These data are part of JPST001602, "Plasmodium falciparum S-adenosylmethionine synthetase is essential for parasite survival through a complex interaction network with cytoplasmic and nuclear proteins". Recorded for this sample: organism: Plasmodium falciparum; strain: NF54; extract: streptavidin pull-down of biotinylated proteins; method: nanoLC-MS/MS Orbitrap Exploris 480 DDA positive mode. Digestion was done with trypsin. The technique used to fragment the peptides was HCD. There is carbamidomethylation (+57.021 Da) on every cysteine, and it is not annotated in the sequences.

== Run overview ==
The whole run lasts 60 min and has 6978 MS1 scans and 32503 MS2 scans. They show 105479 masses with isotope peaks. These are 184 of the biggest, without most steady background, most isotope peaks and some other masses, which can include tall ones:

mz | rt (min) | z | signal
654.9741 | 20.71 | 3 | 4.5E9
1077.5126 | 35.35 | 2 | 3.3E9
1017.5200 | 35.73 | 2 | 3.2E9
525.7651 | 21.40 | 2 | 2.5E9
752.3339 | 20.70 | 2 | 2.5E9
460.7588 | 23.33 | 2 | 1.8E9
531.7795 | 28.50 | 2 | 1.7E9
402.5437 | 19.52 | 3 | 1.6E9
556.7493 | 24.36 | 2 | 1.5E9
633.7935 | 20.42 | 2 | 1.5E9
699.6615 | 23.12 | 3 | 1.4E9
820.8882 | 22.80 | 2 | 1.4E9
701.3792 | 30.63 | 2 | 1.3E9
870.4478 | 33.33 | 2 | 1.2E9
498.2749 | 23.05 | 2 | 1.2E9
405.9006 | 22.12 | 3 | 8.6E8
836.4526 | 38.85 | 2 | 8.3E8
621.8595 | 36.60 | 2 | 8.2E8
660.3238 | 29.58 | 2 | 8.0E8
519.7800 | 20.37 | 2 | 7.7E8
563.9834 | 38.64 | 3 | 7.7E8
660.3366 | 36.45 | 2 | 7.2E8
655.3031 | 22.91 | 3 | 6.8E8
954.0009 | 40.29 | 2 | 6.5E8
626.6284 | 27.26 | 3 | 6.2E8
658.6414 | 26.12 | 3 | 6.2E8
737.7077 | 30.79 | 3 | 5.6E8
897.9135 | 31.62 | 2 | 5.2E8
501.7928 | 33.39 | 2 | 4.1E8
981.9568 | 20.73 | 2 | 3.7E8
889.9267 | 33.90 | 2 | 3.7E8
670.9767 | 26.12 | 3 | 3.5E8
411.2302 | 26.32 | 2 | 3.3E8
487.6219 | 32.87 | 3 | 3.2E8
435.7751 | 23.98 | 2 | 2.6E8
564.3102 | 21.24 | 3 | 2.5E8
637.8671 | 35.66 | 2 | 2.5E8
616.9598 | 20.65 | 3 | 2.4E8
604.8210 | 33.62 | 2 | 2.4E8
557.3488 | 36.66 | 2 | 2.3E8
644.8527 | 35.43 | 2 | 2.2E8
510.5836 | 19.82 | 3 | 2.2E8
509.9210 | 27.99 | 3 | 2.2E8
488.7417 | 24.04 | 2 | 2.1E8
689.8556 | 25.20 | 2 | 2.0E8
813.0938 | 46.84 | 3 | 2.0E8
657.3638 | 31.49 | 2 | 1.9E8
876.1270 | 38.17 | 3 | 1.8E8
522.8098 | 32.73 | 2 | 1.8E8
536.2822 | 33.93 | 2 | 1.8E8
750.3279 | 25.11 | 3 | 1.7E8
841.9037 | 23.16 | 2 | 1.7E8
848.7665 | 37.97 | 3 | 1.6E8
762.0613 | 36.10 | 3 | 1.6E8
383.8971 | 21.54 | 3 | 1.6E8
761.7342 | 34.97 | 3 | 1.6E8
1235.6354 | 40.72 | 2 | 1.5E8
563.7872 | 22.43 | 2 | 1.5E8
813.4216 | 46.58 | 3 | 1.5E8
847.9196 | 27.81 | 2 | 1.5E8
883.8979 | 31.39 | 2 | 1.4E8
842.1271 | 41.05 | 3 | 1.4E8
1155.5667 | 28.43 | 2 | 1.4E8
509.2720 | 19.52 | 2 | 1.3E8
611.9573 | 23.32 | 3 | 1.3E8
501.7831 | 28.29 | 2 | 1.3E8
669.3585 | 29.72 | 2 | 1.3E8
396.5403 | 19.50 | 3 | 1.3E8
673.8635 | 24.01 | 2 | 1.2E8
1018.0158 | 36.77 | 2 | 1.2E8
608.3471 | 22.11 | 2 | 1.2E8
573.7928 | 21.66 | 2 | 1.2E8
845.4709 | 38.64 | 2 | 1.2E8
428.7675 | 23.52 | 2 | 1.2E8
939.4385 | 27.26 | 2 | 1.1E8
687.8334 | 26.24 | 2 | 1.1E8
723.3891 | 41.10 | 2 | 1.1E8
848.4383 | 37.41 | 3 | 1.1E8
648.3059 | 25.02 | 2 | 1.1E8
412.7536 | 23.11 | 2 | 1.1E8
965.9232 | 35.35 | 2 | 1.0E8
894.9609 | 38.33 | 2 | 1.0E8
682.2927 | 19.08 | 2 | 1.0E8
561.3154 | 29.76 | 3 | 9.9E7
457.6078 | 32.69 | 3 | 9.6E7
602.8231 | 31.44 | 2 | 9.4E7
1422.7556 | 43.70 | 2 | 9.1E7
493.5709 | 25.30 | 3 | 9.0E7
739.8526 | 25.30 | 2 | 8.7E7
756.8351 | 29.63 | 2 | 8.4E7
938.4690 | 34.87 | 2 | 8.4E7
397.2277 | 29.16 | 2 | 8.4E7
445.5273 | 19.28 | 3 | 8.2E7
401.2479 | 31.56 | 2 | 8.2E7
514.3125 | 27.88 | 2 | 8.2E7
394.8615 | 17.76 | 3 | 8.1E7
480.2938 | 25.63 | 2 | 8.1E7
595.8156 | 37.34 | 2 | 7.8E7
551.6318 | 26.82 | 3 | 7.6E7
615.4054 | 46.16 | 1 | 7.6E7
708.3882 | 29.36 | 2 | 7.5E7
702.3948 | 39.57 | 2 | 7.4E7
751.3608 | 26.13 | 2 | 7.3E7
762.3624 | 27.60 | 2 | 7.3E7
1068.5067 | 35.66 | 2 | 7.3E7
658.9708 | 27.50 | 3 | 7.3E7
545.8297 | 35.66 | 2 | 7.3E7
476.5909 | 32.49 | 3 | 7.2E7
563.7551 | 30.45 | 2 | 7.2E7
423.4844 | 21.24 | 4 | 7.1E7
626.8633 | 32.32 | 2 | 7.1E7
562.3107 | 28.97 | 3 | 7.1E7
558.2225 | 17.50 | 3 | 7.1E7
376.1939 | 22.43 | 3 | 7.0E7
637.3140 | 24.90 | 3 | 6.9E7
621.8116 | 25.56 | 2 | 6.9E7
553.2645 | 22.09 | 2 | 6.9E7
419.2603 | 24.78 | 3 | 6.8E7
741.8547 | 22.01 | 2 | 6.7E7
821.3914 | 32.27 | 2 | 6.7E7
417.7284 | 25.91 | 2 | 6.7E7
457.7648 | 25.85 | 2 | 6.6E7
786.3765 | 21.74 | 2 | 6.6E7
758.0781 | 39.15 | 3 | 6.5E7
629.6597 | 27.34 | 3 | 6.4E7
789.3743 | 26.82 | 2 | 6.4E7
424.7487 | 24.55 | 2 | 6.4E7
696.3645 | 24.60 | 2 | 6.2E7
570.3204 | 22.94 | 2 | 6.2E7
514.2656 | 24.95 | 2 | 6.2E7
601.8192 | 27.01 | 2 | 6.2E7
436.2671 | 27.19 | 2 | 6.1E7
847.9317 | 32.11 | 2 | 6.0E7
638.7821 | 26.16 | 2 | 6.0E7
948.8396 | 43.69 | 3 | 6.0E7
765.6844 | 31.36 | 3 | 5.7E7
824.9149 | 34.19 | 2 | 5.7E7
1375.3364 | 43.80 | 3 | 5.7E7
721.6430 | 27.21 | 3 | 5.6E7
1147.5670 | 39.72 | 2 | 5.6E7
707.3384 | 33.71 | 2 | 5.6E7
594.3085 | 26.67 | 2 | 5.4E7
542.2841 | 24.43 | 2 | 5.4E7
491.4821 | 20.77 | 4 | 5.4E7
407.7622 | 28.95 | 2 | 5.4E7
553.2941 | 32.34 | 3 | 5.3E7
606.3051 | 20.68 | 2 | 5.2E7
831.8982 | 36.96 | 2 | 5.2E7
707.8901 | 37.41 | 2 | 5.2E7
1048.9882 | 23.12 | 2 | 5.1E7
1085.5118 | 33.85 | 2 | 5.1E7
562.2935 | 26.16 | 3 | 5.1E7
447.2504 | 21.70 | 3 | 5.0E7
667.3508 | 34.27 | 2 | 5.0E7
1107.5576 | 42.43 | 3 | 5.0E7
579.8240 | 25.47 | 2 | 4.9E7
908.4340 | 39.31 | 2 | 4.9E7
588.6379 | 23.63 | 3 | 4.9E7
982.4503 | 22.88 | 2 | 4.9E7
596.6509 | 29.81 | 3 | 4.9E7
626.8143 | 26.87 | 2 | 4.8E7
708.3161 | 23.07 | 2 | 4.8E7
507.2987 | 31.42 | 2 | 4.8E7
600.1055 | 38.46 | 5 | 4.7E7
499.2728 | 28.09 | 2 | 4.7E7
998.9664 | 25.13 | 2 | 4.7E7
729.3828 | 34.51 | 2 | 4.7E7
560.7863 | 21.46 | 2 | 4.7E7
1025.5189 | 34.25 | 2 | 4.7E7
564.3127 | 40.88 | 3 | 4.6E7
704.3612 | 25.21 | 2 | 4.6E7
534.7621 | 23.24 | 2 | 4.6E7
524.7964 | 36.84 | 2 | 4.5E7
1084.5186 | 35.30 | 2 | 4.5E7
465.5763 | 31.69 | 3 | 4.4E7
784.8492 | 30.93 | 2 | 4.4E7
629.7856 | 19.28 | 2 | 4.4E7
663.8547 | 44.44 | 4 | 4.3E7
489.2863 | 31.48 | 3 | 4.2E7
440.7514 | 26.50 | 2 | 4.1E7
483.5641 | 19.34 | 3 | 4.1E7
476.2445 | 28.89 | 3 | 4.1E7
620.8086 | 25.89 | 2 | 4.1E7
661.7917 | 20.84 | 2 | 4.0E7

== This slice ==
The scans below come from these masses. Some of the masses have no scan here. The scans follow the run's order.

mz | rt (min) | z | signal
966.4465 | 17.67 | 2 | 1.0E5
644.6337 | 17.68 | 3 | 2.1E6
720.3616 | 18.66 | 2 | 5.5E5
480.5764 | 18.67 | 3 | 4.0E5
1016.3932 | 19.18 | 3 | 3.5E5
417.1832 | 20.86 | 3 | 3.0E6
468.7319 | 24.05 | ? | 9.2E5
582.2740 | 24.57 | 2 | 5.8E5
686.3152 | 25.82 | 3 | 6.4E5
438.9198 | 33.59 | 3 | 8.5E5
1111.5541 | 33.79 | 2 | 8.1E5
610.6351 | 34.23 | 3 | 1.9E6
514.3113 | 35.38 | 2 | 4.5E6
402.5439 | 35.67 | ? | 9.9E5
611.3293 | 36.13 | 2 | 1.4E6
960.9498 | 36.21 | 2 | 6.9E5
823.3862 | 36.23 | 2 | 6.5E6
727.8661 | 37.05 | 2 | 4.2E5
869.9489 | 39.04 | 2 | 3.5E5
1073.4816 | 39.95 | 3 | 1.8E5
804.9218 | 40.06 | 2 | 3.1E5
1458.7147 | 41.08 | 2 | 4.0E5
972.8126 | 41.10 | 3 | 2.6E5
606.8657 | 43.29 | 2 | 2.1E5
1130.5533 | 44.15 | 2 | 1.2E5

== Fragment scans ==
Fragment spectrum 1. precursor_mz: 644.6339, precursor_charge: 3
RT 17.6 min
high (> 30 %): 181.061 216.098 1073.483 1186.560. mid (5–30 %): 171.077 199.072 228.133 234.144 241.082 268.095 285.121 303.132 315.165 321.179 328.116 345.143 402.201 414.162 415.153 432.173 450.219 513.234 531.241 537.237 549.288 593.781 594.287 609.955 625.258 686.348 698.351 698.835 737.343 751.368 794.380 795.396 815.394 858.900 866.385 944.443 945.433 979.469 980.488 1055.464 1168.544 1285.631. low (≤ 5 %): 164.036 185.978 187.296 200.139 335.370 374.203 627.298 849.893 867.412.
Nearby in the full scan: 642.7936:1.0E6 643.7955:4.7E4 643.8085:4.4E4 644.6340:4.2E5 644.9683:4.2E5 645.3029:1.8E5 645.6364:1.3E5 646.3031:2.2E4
Proposed sequence: SQESSQVIEEEHVESSK - high
Peak identities:
* 199.072 = b2-NH3
* 200.139 = int(QV-CO)
* 216.098 = b2
* 228.133 = int(QV)
* 234.144 = y2
* 285.121 = int(SSQ-H2O)
* 303.132 = int(SSQ)
* 315.165 = int(SQV)
* 321.179 = y3
* 328.116 = b3-NH3
* 345.143 = b3
* 402.201 = int(SSQV)
* 414.162 = b4-H2O
* 415.153 = b4-NH3
* 432.173 = b4
* 450.219 = y4
* 537.237 = y9^2+
* 549.288 = y5
* 593.781 = y10^2+
* 594.287 = y10^2+ iso1
* 686.348 = y6
* 698.351 = y12-H2O^2+
* 698.835 = y12-NH3^2+
* 794.380 = y14^2+
* 815.394 = y7
* 849.893 = b15^2+
* 858.900 = y15^2+
* 944.443 = y8
* 1055.464 = y9-H2O
* 1073.483 = y9
* 1168.544 = y10-H2O
* 1186.560 = y10
* 1285.631 = y11

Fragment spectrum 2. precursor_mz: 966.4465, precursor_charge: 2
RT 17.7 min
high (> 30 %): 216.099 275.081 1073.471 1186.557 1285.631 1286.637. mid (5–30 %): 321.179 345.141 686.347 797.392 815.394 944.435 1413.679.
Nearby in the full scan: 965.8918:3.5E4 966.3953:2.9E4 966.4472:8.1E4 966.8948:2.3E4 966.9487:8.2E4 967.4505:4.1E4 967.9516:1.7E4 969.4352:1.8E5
The same neutral mass as scan 1, at another charge and at about the same time. Recurring here: that scan's b3, y3, y6, y7, y8, y9, y10 and y11.
Proposed sequence: SQESSQVIEEEHVESSK - high
Peak identities:
* 216.099 = b2
* 321.179 = y3
* 345.141 = b3
* 686.347 = y6
* 797.392 = y7-H2O
* 815.394 = y7
* 944.435 = y8
* 1073.471 = y9
* 1186.557 = y10
* 1285.631 = y11
* 1286.637 = y11 iso1
* 1413.679 = y12

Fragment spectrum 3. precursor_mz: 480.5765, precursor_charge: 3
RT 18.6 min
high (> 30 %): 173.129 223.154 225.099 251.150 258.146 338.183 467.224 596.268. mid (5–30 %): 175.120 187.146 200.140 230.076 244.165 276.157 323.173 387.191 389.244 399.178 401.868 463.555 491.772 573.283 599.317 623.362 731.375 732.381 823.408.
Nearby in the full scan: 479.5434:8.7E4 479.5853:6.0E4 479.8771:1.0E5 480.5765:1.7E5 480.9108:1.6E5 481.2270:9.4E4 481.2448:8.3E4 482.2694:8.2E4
Proposed sequence: SHIEELNNNIEK - high
Peak identities:
* 225.099 = b2
* 251.150 = int(HI)
* 258.146 = y2-H2O
* 276.157 = y2
* 338.183 = b3
* 389.244 = y3
* 467.224 = b4
* 596.268 = b5
* 599.317 = y5-H2O
* 731.375 = y6
* 823.408 = b7

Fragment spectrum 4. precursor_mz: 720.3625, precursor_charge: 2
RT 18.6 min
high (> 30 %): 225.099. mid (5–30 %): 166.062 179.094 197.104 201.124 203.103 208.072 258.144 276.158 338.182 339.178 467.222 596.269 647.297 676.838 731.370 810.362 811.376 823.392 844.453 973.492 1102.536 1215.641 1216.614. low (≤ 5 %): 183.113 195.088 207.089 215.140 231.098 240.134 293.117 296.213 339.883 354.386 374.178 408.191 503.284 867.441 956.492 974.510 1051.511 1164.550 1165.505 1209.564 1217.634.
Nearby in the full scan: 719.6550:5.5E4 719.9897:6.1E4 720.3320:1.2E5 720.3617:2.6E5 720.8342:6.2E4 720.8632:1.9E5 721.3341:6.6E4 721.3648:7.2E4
The same neutral mass as scan 3, at another charge and at about the same time. The peaks in common include scan 3's b2, b3, b4, b5, b7, y2 and y6.
Proposed sequence: SHIEELNNNIEK - high
Peak identities:
* 197.104 = a2
* 207.089 = b2-H2O
* 225.099 = b2
* 258.144 = y2-H2O
* 276.158 = y2
* 338.182 = b3
* 467.222 = b4
* 503.284 = y4
* 596.269 = b5
* 647.297 = b11^2+
* 676.838 = y11^2+
* 731.370 = y6
* 823.392 = b7
* 844.453 = y7
* 973.492 = y8
* 1102.536 = y9
* 1164.550 = b10
* 1215.641 = y10

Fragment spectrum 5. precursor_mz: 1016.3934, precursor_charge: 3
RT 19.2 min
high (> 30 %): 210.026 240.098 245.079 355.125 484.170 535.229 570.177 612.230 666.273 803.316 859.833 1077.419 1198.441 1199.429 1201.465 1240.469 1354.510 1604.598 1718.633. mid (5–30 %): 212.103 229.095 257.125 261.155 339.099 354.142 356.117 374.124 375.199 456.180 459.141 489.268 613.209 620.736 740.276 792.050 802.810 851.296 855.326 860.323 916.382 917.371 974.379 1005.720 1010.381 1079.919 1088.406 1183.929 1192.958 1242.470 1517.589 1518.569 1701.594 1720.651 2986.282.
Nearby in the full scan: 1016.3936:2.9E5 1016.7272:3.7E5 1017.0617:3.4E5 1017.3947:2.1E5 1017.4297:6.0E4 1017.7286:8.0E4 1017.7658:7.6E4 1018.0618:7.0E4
Proposed sequence: QQDEEQNNDDINSYNYCNHMCNNK - high
Peak identities:
* 229.095 = int(NN)
* 240.098 = b2-NH3
* 245.079 = int(DE)
* 257.125 = b2
* 261.155 = y2
* 354.142 = b3-H2O
* 355.125 = b3-NH3
* 375.199 = y3
* 484.170 = b4-NH3
* 535.229 = y4
* 612.230 = b5-H2O
* 613.209 = b5-NH3
* 620.736 = y9^2+
* 666.273 = y5
* 740.276 = b6-H2O
* 802.810 = y12^2+
* 803.316 = y6
* 855.326 = b7-NH3
* 859.833 = y13^2+
* 916.382 = y14^2+
* 917.371 = y7
* 1010.381 = p-H2O^3+
* 1077.419 = y8
* 1079.919 = y17-NH3^2+
* 1088.406 = y17^2+
* 1198.441 = b10-H2O
* 1199.429 = b10-NH3
* 1240.469 = y9
* 1354.510 = y10
* 1517.589 = y11
* 1604.598 = y12
* 1701.594 = y13-NH3
* 1718.633 = y13

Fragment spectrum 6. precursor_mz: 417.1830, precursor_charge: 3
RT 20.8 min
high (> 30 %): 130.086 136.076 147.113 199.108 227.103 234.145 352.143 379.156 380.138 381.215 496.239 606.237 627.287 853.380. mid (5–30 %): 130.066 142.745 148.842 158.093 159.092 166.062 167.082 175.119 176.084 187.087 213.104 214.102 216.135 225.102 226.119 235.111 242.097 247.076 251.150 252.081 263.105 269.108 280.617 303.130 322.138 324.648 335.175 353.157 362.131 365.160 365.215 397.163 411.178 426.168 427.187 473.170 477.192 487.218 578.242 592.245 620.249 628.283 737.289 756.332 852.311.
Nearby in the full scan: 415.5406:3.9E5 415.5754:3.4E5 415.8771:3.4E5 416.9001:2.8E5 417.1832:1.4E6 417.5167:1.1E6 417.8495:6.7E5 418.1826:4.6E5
Proposed sequence: QMHPEMDFSK - high
Peak identities:
* 130.086 = y1-NH3
* 147.113 = y1
* 199.108 = int(PE-CO)
* 216.135 = y2-H2O
* 227.103 = int(PE)
* 234.145 = y2
* 242.097 = b2-H2O
* 247.076 = int(MD)
* 263.105 = int(DF)
* 269.108 = int(MH)
* 303.130 = b5-H2O^2+
* 379.156 = b3-H2O
* 380.138 = b3-NH3
* 381.215 = y3
* 397.163 = b3
* 411.178 = p-H2O^3+
* 426.168 = b7-H2O^2+
* 427.187 = y7^2+
* 473.170 = int(PEMD)
* 477.192 = b4-NH3
* 496.239 = y4
* 606.237 = b5-NH3
* 627.287 = y5
* 737.289 = b6-NH3
* 756.332 = y6
* 852.311 = b7-NH3
* 853.380 = y7

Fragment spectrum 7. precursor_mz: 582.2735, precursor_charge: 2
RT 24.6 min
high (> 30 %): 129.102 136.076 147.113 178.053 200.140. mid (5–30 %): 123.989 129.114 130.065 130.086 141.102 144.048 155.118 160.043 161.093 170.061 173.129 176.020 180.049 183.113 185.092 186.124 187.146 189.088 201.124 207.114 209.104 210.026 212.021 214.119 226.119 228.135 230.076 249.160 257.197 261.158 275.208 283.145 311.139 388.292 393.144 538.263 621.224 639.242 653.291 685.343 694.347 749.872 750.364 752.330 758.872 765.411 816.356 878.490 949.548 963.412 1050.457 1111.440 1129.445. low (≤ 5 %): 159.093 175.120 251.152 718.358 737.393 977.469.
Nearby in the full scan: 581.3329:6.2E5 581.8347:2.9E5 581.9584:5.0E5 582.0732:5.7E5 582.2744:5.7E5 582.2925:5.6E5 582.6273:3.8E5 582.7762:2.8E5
Proposed sequence: LSFYDNYNK - high
Peak identities:
* 129.102 = y1-H2O
* 130.086 = y1-NH3
* 136.076 = immonium Y
* 147.113 = y1
* 173.129 = a2
* 183.113 = b2-H2O
* 201.124 = b2
* 261.158 = y2
* 393.144 = int(YDN)
* 538.263 = y4
* 653.291 = y5
* 816.356 = y6
* 1050.457 = y8

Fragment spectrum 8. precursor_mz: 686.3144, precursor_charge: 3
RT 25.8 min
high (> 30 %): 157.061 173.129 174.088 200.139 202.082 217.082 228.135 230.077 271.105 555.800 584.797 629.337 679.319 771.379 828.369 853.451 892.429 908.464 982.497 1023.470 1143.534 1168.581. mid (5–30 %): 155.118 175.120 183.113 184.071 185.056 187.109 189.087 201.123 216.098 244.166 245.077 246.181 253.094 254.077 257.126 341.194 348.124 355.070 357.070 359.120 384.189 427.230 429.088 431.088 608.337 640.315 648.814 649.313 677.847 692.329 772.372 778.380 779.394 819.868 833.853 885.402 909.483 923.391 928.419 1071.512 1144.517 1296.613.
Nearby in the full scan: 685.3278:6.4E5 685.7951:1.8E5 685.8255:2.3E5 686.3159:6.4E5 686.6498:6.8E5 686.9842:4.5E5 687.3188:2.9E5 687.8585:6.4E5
Proposed sequence: NSSINDEEPYHYTNFVK - high
Peak identities:
* 174.088 = a2
* 184.071 = b2-H2O
* 185.056 = b2-NH3
* 202.082 = b2
* 246.181 = y2
* 271.105 = b3-H2O
* 359.120 = int(NDE)
* 384.189 = b4-H2O
* 584.797 = y9^2+
* 608.337 = y5
* 640.315 = y10-H2O^2+
* 649.313 = y10^2+
* 819.868 = y13-NH3^2+
* 828.369 = y13^2+
* 908.464 = y7
* 928.419 = y15^2+
* 1071.512 = y8
* 1168.581 = y9

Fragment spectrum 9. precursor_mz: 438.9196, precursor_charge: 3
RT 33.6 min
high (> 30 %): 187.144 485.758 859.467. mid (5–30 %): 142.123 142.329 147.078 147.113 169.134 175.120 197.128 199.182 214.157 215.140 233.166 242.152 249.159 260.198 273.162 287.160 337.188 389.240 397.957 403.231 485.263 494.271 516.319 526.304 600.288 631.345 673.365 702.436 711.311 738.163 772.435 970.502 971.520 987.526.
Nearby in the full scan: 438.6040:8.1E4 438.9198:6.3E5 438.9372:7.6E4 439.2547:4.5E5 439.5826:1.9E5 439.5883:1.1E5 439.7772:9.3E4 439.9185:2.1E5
Proposed sequence: LTIQSVFHELK - high
Peak identities:
* 147.113 = y1
* 187.144 = a2
* 197.128 = b2-H2O
* 214.157 = int(IQ-CO)
* 215.140 = b2
* 242.152 = int(IQ)
* 260.198 = y2
* 337.188 = y5^2+
* 389.240 = y3
* 485.263 = y8-H2O^2+
* 485.758 = y8-NH3^2+
* 494.271 = y8^2+
* 526.304 = y4
* 673.365 = y5
* 772.435 = y6
* 859.467 = y7
* 970.502 = y8-NH3
* 987.526 = y8

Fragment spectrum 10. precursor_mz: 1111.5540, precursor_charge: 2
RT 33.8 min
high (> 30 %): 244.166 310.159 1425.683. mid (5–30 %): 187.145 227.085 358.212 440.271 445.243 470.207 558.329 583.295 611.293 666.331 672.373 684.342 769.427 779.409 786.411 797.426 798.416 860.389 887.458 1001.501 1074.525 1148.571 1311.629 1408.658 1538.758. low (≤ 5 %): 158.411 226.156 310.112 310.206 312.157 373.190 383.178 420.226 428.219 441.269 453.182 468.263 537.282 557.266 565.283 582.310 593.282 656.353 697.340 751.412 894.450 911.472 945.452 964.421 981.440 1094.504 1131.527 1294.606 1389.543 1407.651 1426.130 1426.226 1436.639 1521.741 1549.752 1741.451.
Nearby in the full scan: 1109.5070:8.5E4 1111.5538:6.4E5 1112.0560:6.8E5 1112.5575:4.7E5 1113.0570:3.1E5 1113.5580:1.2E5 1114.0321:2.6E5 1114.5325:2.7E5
Proposed sequence: TLDK(bio)INYFNTNNISNPK - fairly high
Peak identities:
* 187.145 = a2
* 226.156 = y2-H2O
* 244.166 = y2
* 312.157 = b3-H2O
* 358.212 = y3
* 428.219 = y4-NH3
* 440.271 = int(K(bio)I-CO)
* 445.243 = y4
* 468.263 = int(K(bio)I)
* 470.207 = int(DK(bio))
* 558.329 = y5
* 582.310 = int(K(bio)IN)
* 583.295 = int(LDK(bio))
* 611.293 = b8^2+
* 666.331 = b4-H2O
* 672.373 = y6
* 684.342 = b4
* 697.340 = int(DK(bio)IN)
* 769.427 = a5
* 779.409 = b5-H2O
* 786.411 = y7
* 797.426 = b5
* 887.458 = y8
* 894.450 = b6-NH3
* 911.472 = b6
* 981.440 = b15-NH3^2+
* 1001.501 = y9
* 1074.525 = b7
* 1131.527 = y10-NH3
* 1148.571 = y10
* 1294.606 = y11-NH3
* 1311.629 = y11
* 1407.651 = y12-H2O
* 1408.658 = y12-NH3
* 1425.683 = y12
* 1521.741 = y13-NH3
* 1538.758 = y13

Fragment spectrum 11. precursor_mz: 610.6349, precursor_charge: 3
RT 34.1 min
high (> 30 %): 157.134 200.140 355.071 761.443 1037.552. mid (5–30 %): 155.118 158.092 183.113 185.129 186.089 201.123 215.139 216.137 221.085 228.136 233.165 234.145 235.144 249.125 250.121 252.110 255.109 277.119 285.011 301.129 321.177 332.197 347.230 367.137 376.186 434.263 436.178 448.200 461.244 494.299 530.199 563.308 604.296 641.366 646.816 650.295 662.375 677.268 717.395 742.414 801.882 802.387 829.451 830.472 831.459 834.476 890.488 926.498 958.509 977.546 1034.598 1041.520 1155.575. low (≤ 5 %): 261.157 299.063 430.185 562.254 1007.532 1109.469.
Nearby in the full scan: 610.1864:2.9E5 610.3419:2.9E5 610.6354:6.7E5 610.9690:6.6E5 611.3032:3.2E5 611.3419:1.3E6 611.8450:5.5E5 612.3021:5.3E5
Proposed sequence: NIFYHNDPSTFFLSK - high
Peak identities:
* 200.140 = a2
* 216.137 = y2-H2O
* 228.136 = b2
* 234.145 = y2
* 347.230 = y3
* 367.137 = int(HND)
* 448.200 = int(FYH)
* 494.299 = y4
* 530.199 = int(YHND)
* 641.366 = y5
* 646.816 = y11^2+
* 742.414 = y6
* 801.882 = y13^2+
* 802.387 = y13^2+ iso1
* 829.451 = y7
* 926.498 = y8
* 1041.520 = y9
* 1155.575 = y10

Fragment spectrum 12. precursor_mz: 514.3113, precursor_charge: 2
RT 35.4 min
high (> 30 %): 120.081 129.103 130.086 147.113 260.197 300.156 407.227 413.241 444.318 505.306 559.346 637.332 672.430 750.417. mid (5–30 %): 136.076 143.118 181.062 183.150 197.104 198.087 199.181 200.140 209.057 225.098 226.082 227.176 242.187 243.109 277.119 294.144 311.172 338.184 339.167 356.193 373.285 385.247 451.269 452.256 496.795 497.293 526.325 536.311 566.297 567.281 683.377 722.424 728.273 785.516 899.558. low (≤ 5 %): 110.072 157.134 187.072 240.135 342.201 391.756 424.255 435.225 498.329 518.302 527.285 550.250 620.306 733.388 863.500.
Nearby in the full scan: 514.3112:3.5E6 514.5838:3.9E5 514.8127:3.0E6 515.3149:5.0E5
Proposed sequence: QNLIDAIIK - high
Peak identities:
* 129.103 = y1-H2O
* 130.086 = y1-NH3
* 147.113 = y1
* 187.072 = int(DA)
* 199.181 = int(LI-CO)
* 225.098 = b2-H2O
* 226.082 = b2-NH3
* 227.176 = int(LI)
* 242.187 = y2-H2O
* 243.109 = b2
* 260.197 = y2
* 300.156 = int(IDA)
* 338.184 = b3-H2O
* 339.167 = b3-NH3
* 342.201 = int(LID)
* 356.193 = b3
* 373.285 = y3
* 413.241 = int(LIDA)
* 444.318 = y4
* 451.269 = b4-H2O
* 452.256 = b4-NH3
* 505.306 = p-H2O^2+
* 559.346 = y5
* 566.297 = b5-H2O
* 567.281 = b5-NH3
* 637.332 = b6-H2O
* 672.430 = y6
* 750.417 = b7-H2O
* 785.516 = y7
* 863.500 = b8-H2O
* 899.558 = y8

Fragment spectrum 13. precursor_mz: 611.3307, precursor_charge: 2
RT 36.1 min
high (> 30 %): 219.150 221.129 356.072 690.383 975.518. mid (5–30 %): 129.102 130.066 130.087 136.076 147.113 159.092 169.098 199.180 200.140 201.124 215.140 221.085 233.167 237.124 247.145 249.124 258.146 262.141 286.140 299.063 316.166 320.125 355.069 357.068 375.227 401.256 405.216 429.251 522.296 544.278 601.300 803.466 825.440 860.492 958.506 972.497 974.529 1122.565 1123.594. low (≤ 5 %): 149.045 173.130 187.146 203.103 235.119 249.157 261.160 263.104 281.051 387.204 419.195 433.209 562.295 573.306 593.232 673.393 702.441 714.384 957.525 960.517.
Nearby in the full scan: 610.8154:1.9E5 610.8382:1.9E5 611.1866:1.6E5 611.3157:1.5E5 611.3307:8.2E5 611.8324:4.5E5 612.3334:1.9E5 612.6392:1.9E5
Proposed sequence: VFN(deam)GIPAFLDK - high
Peak identities:
* 129.102 = y1-H2O
* 130.087 = y1-NH3
* 147.113 = y1
* 169.098 = int(PA)
* 219.150 = a2
* 233.167 = int(FL-CO)
* 247.145 = b2
* 261.160 = int(FL)
* 262.141 = y2
* 263.104 = int(FN(deam))
* 286.140 = int(N(deam)GI)
* 316.166 = int(PAF)
* 320.125 = int(FN(deam)G)
* 375.227 = y3
* 419.195 = b4
* 429.251 = int(IPAF)
* 433.209 = int(FN(deam)GI)
* 522.296 = y4
* 544.278 = int(PAFLD)
* 690.383 = y6
* 803.466 = y7
* 860.492 = y8
* 958.506 = y9-NH3
* 960.517 = b9
* 975.518 = y9

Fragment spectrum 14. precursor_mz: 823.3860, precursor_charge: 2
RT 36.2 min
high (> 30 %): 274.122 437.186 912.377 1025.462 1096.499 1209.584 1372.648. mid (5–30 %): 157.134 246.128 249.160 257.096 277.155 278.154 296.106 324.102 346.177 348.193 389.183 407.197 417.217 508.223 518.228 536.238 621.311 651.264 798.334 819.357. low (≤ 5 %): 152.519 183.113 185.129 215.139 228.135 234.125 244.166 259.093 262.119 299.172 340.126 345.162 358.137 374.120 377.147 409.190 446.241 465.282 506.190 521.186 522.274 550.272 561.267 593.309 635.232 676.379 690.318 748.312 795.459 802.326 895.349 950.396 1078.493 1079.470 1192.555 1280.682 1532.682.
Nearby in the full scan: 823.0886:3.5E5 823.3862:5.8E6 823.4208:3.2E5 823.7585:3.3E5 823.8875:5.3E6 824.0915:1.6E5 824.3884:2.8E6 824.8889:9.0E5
Proposed sequence: LCYIALNFDEEMK - high
Peak identities:
* 157.134 = int(IA-CO)
* 185.129 = int(IA)
* 228.135 = int(LN)
* 234.125 = int(NF-CO)
* 246.128 = a2
* 249.160 = int(YI-CO)
* 259.093 = int(EE)
* 262.119 = int(NF)
* 274.122 = b2
* 277.155 = int(YI)
* 278.154 = y2
* 296.106 = int(CY-CO)
* 299.172 = int(ALN)
* 324.102 = int(CY)
* 348.193 = int(YIA)
* 374.120 = int(DEE)
* 377.147 = int(NFD)
* 389.183 = y3-H2O
* 407.197 = y3
* 409.190 = a3
* 437.186 = b3
* 446.241 = int(ALNF)
* 506.190 = int(NFDE)
* 508.223 = int(CYIA)
* 518.228 = y4-H2O
* 521.186 = int(FDEE)
* 522.274 = a4
* 536.238 = y4
* 550.272 = b4
* 593.309 = a5
* 621.311 = b5
* 651.264 = y5
* 798.334 = y6
* 895.349 = y7-NH3
* 912.377 = y7
* 1025.462 = y8
* 1078.493 = y9-H2O
* 1079.470 = y9-NH3
* 1096.499 = y9
* 1192.555 = y10-NH3
* 1209.584 = y10
* 1372.648 = y11
* 1532.682 = y12

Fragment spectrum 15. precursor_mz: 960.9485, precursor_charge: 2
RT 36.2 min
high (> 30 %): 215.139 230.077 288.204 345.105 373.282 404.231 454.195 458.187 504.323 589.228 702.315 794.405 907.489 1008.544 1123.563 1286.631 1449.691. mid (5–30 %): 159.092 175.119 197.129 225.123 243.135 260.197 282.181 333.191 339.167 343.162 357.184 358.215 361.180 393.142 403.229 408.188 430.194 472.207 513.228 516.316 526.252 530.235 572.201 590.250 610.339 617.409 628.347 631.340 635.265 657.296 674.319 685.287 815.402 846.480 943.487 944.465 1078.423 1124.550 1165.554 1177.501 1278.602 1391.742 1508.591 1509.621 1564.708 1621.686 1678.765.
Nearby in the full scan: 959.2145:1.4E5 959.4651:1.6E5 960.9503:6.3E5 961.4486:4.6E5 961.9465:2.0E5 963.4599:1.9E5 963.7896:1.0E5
Proposed sequence: ELNDYYDTIYDIDIR - high
Peak identities:
* 175.119 = y1
* 215.139 = a2
* 225.123 = b2-H2O
* 230.077 = int(ND)
* 243.135 = b2
* 288.204 = y2
* 339.167 = b3-H2O
* 343.162 = int(LND)
* 357.184 = b3
* 393.142 = int(NDY)
* 403.229 = y3
* 454.195 = b4-H2O
* 472.207 = b4
* 516.316 = y4
* 631.340 = y5
* 635.265 = b5
* 794.405 = y6
* 907.489 = y7
* 1008.544 = y8
* 1123.563 = y9
* 1286.631 = y10
* 1449.691 = y11
* 1564.708 = y12
* 1678.765 = y13

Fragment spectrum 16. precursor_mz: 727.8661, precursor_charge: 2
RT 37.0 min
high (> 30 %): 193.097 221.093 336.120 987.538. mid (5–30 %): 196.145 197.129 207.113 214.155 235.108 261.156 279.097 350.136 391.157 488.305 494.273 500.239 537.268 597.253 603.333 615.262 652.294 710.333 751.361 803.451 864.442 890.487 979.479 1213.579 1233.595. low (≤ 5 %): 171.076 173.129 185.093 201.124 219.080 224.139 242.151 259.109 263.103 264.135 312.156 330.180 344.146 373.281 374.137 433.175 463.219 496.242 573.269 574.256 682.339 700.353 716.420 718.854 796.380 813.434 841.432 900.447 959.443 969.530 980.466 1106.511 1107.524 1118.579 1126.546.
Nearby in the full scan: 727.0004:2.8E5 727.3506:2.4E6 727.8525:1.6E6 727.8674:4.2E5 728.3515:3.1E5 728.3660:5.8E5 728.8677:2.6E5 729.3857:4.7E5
Proposed sequence: QISFDLVDFENK - high
Peak identities:
* 214.155 = a2
* 224.139 = b2-H2O
* 242.151 = b2
* 261.156 = y2
* 312.156 = b3-NH3
* 537.268 = y4
* 573.269 = b5-H2O
* 574.256 = b5-NH3
* 652.294 = y5
* 718.854 = p-H2O^2+
* 751.361 = y6
* 864.442 = y7
* 900.447 = b8-H2O
* 979.479 = y8
* 1126.546 = y9
* 1213.579 = y10

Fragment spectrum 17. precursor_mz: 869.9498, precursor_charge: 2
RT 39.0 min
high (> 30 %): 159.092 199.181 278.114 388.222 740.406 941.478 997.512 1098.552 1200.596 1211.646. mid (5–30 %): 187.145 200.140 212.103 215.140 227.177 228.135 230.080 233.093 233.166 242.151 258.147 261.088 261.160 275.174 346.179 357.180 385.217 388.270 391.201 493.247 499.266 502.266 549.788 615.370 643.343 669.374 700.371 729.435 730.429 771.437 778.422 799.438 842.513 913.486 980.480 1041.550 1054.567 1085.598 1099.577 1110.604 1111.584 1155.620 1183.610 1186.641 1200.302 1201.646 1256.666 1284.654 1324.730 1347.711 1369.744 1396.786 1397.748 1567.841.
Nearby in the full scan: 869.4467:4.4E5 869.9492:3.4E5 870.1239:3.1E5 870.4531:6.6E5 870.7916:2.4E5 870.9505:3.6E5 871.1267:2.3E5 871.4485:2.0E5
Proposed sequence: YNLFDNEINNILQK isolated at M+1 - fairly high
Peak identities:
* 258.147 = y2-NH3
* 261.088 = b2-NH3
* 275.174 = y2
* 278.114 = b2
* 391.201 = b3
* 729.435 = y6
* 842.513 = y7
* 1085.598 = y9
* 1183.610 = y10-NH3
* 1347.711 = y11

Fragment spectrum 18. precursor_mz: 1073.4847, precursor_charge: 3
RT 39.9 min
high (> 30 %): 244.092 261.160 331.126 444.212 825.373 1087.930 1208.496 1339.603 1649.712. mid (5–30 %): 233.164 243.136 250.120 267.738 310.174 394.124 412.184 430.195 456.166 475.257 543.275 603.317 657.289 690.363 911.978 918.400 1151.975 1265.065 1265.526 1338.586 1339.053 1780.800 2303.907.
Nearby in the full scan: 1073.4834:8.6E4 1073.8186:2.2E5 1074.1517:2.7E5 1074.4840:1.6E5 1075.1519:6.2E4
Proposed sequence: ISQDVFIIEYDDMPFEDKDNFEMSYK - fairly high
Peak identities:
* 233.164 = int(FI-CO)
* 244.092 = int(QD)
* 261.160 = int(FI)
* 310.174 = y2
* 331.126 = int(SQD)
* 394.124 = int(YDD)
* 430.195 = int(SQDV)
* 444.212 = b4
* 475.257 = int(DVFI)
* 543.275 = b5
* 657.289 = y5
* 825.373 = y13^2+
* 918.400 = y7
* 1151.975 = y18^2+
* 1208.496 = y19^2+
* 1265.065 = y20^2+
* 1338.586 = y21^2+
* 1649.712 = y13

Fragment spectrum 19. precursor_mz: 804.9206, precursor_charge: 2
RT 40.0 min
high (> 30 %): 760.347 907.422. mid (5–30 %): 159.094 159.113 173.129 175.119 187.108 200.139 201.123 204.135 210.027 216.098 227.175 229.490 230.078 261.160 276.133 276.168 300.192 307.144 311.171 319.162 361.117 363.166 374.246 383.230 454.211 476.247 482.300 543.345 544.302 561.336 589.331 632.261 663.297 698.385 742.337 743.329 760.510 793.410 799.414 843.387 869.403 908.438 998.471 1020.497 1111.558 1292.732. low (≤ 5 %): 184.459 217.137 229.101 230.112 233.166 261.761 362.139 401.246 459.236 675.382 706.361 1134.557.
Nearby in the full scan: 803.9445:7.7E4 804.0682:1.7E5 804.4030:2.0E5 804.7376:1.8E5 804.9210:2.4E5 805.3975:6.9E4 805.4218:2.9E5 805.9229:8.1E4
Proposed sequence: ISQFLIFPPMQCK - high
Peak identities:
* 173.129 = a2
* 201.123 = b2
* 216.098 = int(SQ)
* 227.175 = int(LI)
* 229.101 = int(PM)
* 233.166 = int(FL-CO)
* 261.160 = int(FL)
* 276.133 = int(QF)
* 307.144 = y2
* 311.171 = b3-H2O
* 363.166 = int(SQF)
* 374.246 = int(FLI)
* 454.211 = y7^2+
* 476.247 = b4
* 561.336 = a5
* 589.331 = b5
* 663.297 = y5
* 743.329 = y6-NH3
* 760.347 = y6
* 907.422 = y7
* 1020.497 = y8

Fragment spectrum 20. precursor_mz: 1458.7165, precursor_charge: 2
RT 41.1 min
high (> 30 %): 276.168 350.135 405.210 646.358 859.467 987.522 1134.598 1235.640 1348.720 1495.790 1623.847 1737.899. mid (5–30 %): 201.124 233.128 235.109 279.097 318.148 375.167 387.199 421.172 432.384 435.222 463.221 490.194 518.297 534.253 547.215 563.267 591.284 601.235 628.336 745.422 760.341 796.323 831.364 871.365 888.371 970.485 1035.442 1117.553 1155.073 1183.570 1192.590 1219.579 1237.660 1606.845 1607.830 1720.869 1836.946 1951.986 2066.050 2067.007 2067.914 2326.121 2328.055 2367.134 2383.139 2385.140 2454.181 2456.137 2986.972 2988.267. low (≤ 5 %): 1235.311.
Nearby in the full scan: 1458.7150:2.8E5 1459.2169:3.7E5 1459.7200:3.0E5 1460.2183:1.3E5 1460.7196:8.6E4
Proposed sequence: AYDIAGPYNDVNQFLTFQNVQIETR - high
Peak identities:
* 235.109 = b2
* 276.168 = y2
* 279.097 = int(YD)
* 350.135 = b3
* 375.167 = int(PYN)
* 387.199 = y3-H2O
* 405.210 = y3
* 435.222 = a4
* 463.221 = b4
* 490.194 = int(PYND)
* 518.297 = y4
* 534.253 = b5
* 591.284 = b6
* 628.336 = y5-H2O
* 646.358 = y5
* 745.422 = y6
* 859.467 = y7
* 970.485 = y8-NH3
* 987.522 = y8
* 1117.553 = y9-NH3
* 1134.598 = y9
* 1155.073 = y19-NH3^2+
* 1183.570 = y20-NH3^2+
* 1235.640 = y10
* 1348.720 = y11
* 1495.790 = y12
* 1606.845 = y13-NH3
* 1623.847 = y13
* 1720.869 = y14-NH3
* 1737.899 = y14
* 1836.946 = y15
* 1951.986 = y16
* 2066.050 = y17
* 2326.121 = y19
* 2383.139 = y20
* 2454.181 = y21

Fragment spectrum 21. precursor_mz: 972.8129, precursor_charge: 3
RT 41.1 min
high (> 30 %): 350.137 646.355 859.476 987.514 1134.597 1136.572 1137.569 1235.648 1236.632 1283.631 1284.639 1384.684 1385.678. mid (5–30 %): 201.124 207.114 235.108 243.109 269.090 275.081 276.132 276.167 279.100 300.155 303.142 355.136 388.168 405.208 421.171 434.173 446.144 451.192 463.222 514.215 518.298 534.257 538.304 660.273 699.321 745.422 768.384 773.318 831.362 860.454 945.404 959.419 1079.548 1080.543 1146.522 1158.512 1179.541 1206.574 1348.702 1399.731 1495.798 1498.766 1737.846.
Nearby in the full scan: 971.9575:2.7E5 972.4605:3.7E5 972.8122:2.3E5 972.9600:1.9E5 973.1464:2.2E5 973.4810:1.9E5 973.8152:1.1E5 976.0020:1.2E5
The same neutral mass as scan 20, in a different charge state and at about the same time. Shared peaks include scan 20's y5, y6, y7, y8, y9, y10, y11 and y12.
Proposed sequence: AYDIAGPYNDVNQFLTFQNVQIETR - high
Peak identities:
* 207.114 = a2
* 235.108 = b2
* 276.167 = y2
* 300.155 = int(DIA)
* 350.137 = b3
* 405.208 = y3
* 463.222 = b4
* 518.298 = y4
* 534.257 = b5
* 646.355 = y5
* 745.422 = y6
* 859.476 = y7
* 860.454 = y14-H2O^2+
* 987.514 = y8
* 1134.597 = y9
* 1179.541 = b11
* 1235.648 = y10
* 1348.702 = y11
* 1495.798 = y12

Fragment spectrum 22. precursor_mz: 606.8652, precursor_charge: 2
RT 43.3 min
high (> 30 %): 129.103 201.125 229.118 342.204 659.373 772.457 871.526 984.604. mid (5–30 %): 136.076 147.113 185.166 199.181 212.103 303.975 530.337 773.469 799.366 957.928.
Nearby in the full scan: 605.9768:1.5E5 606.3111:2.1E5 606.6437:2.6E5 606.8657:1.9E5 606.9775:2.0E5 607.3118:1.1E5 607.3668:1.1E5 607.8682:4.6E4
Proposed sequence: DIIVIEELIR - high
Peak identities:
* 201.125 = a2
* 229.118 = b2
* 342.204 = b3
* 530.337 = y4
* 659.373 = y5
* 772.457 = y6
* 871.526 = y7
* 984.604 = y8

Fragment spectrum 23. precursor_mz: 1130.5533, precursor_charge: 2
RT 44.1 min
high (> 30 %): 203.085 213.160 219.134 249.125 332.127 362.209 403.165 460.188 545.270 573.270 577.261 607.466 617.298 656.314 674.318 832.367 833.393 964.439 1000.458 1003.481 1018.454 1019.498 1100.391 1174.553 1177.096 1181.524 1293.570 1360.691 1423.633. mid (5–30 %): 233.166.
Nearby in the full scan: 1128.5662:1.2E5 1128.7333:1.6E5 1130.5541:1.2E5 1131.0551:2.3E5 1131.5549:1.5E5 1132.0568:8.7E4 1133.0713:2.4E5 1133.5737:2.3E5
Proposed sequence: no peptide assigned

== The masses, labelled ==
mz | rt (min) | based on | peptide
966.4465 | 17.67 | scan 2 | SQESSQVIEEEHVESSK
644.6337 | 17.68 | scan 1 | SQESSQVIEEEHVESSK
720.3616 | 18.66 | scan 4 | SHIEELNNNIEK
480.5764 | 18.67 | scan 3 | SHIEELNNNIEK
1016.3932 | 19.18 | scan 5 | QQDEEQNNDDINSYNYCNHMCNNK
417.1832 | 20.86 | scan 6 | QMHPEMDFSK
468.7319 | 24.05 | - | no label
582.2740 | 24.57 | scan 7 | LSFYDNYNK
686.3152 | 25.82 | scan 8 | NSSINDEEPYHYTNFVK
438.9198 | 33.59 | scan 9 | LTIQSVFHELK
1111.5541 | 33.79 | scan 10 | TLDK(bio)INYFNTNNISNPK
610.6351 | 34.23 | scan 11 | NIFYHNDPSTFFLSK
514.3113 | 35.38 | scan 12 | QNLIDAIIK
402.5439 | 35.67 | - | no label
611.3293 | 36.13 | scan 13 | VFN(deam)GIPAFLDK
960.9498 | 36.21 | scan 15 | ELNDYYDTIYDIDIR
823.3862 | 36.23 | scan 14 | LCYIALNFDEEMK
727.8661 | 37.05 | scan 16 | QISFDLVDFENK
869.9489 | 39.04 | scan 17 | YNLFDNEINNILQK isolated at M+1
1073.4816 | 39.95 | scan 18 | ISQDVFIIEYDDMPFEDKDNFEMSYK
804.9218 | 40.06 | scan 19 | ISQFLIFPPMQCK
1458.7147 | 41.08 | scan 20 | AYDIAGPYNDVNQFLTFQNVQIETR
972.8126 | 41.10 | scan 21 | AYDIAGPYNDVNQFLTFQNVQIETR
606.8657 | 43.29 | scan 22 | DIIVIEELIR
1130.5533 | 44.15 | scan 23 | no label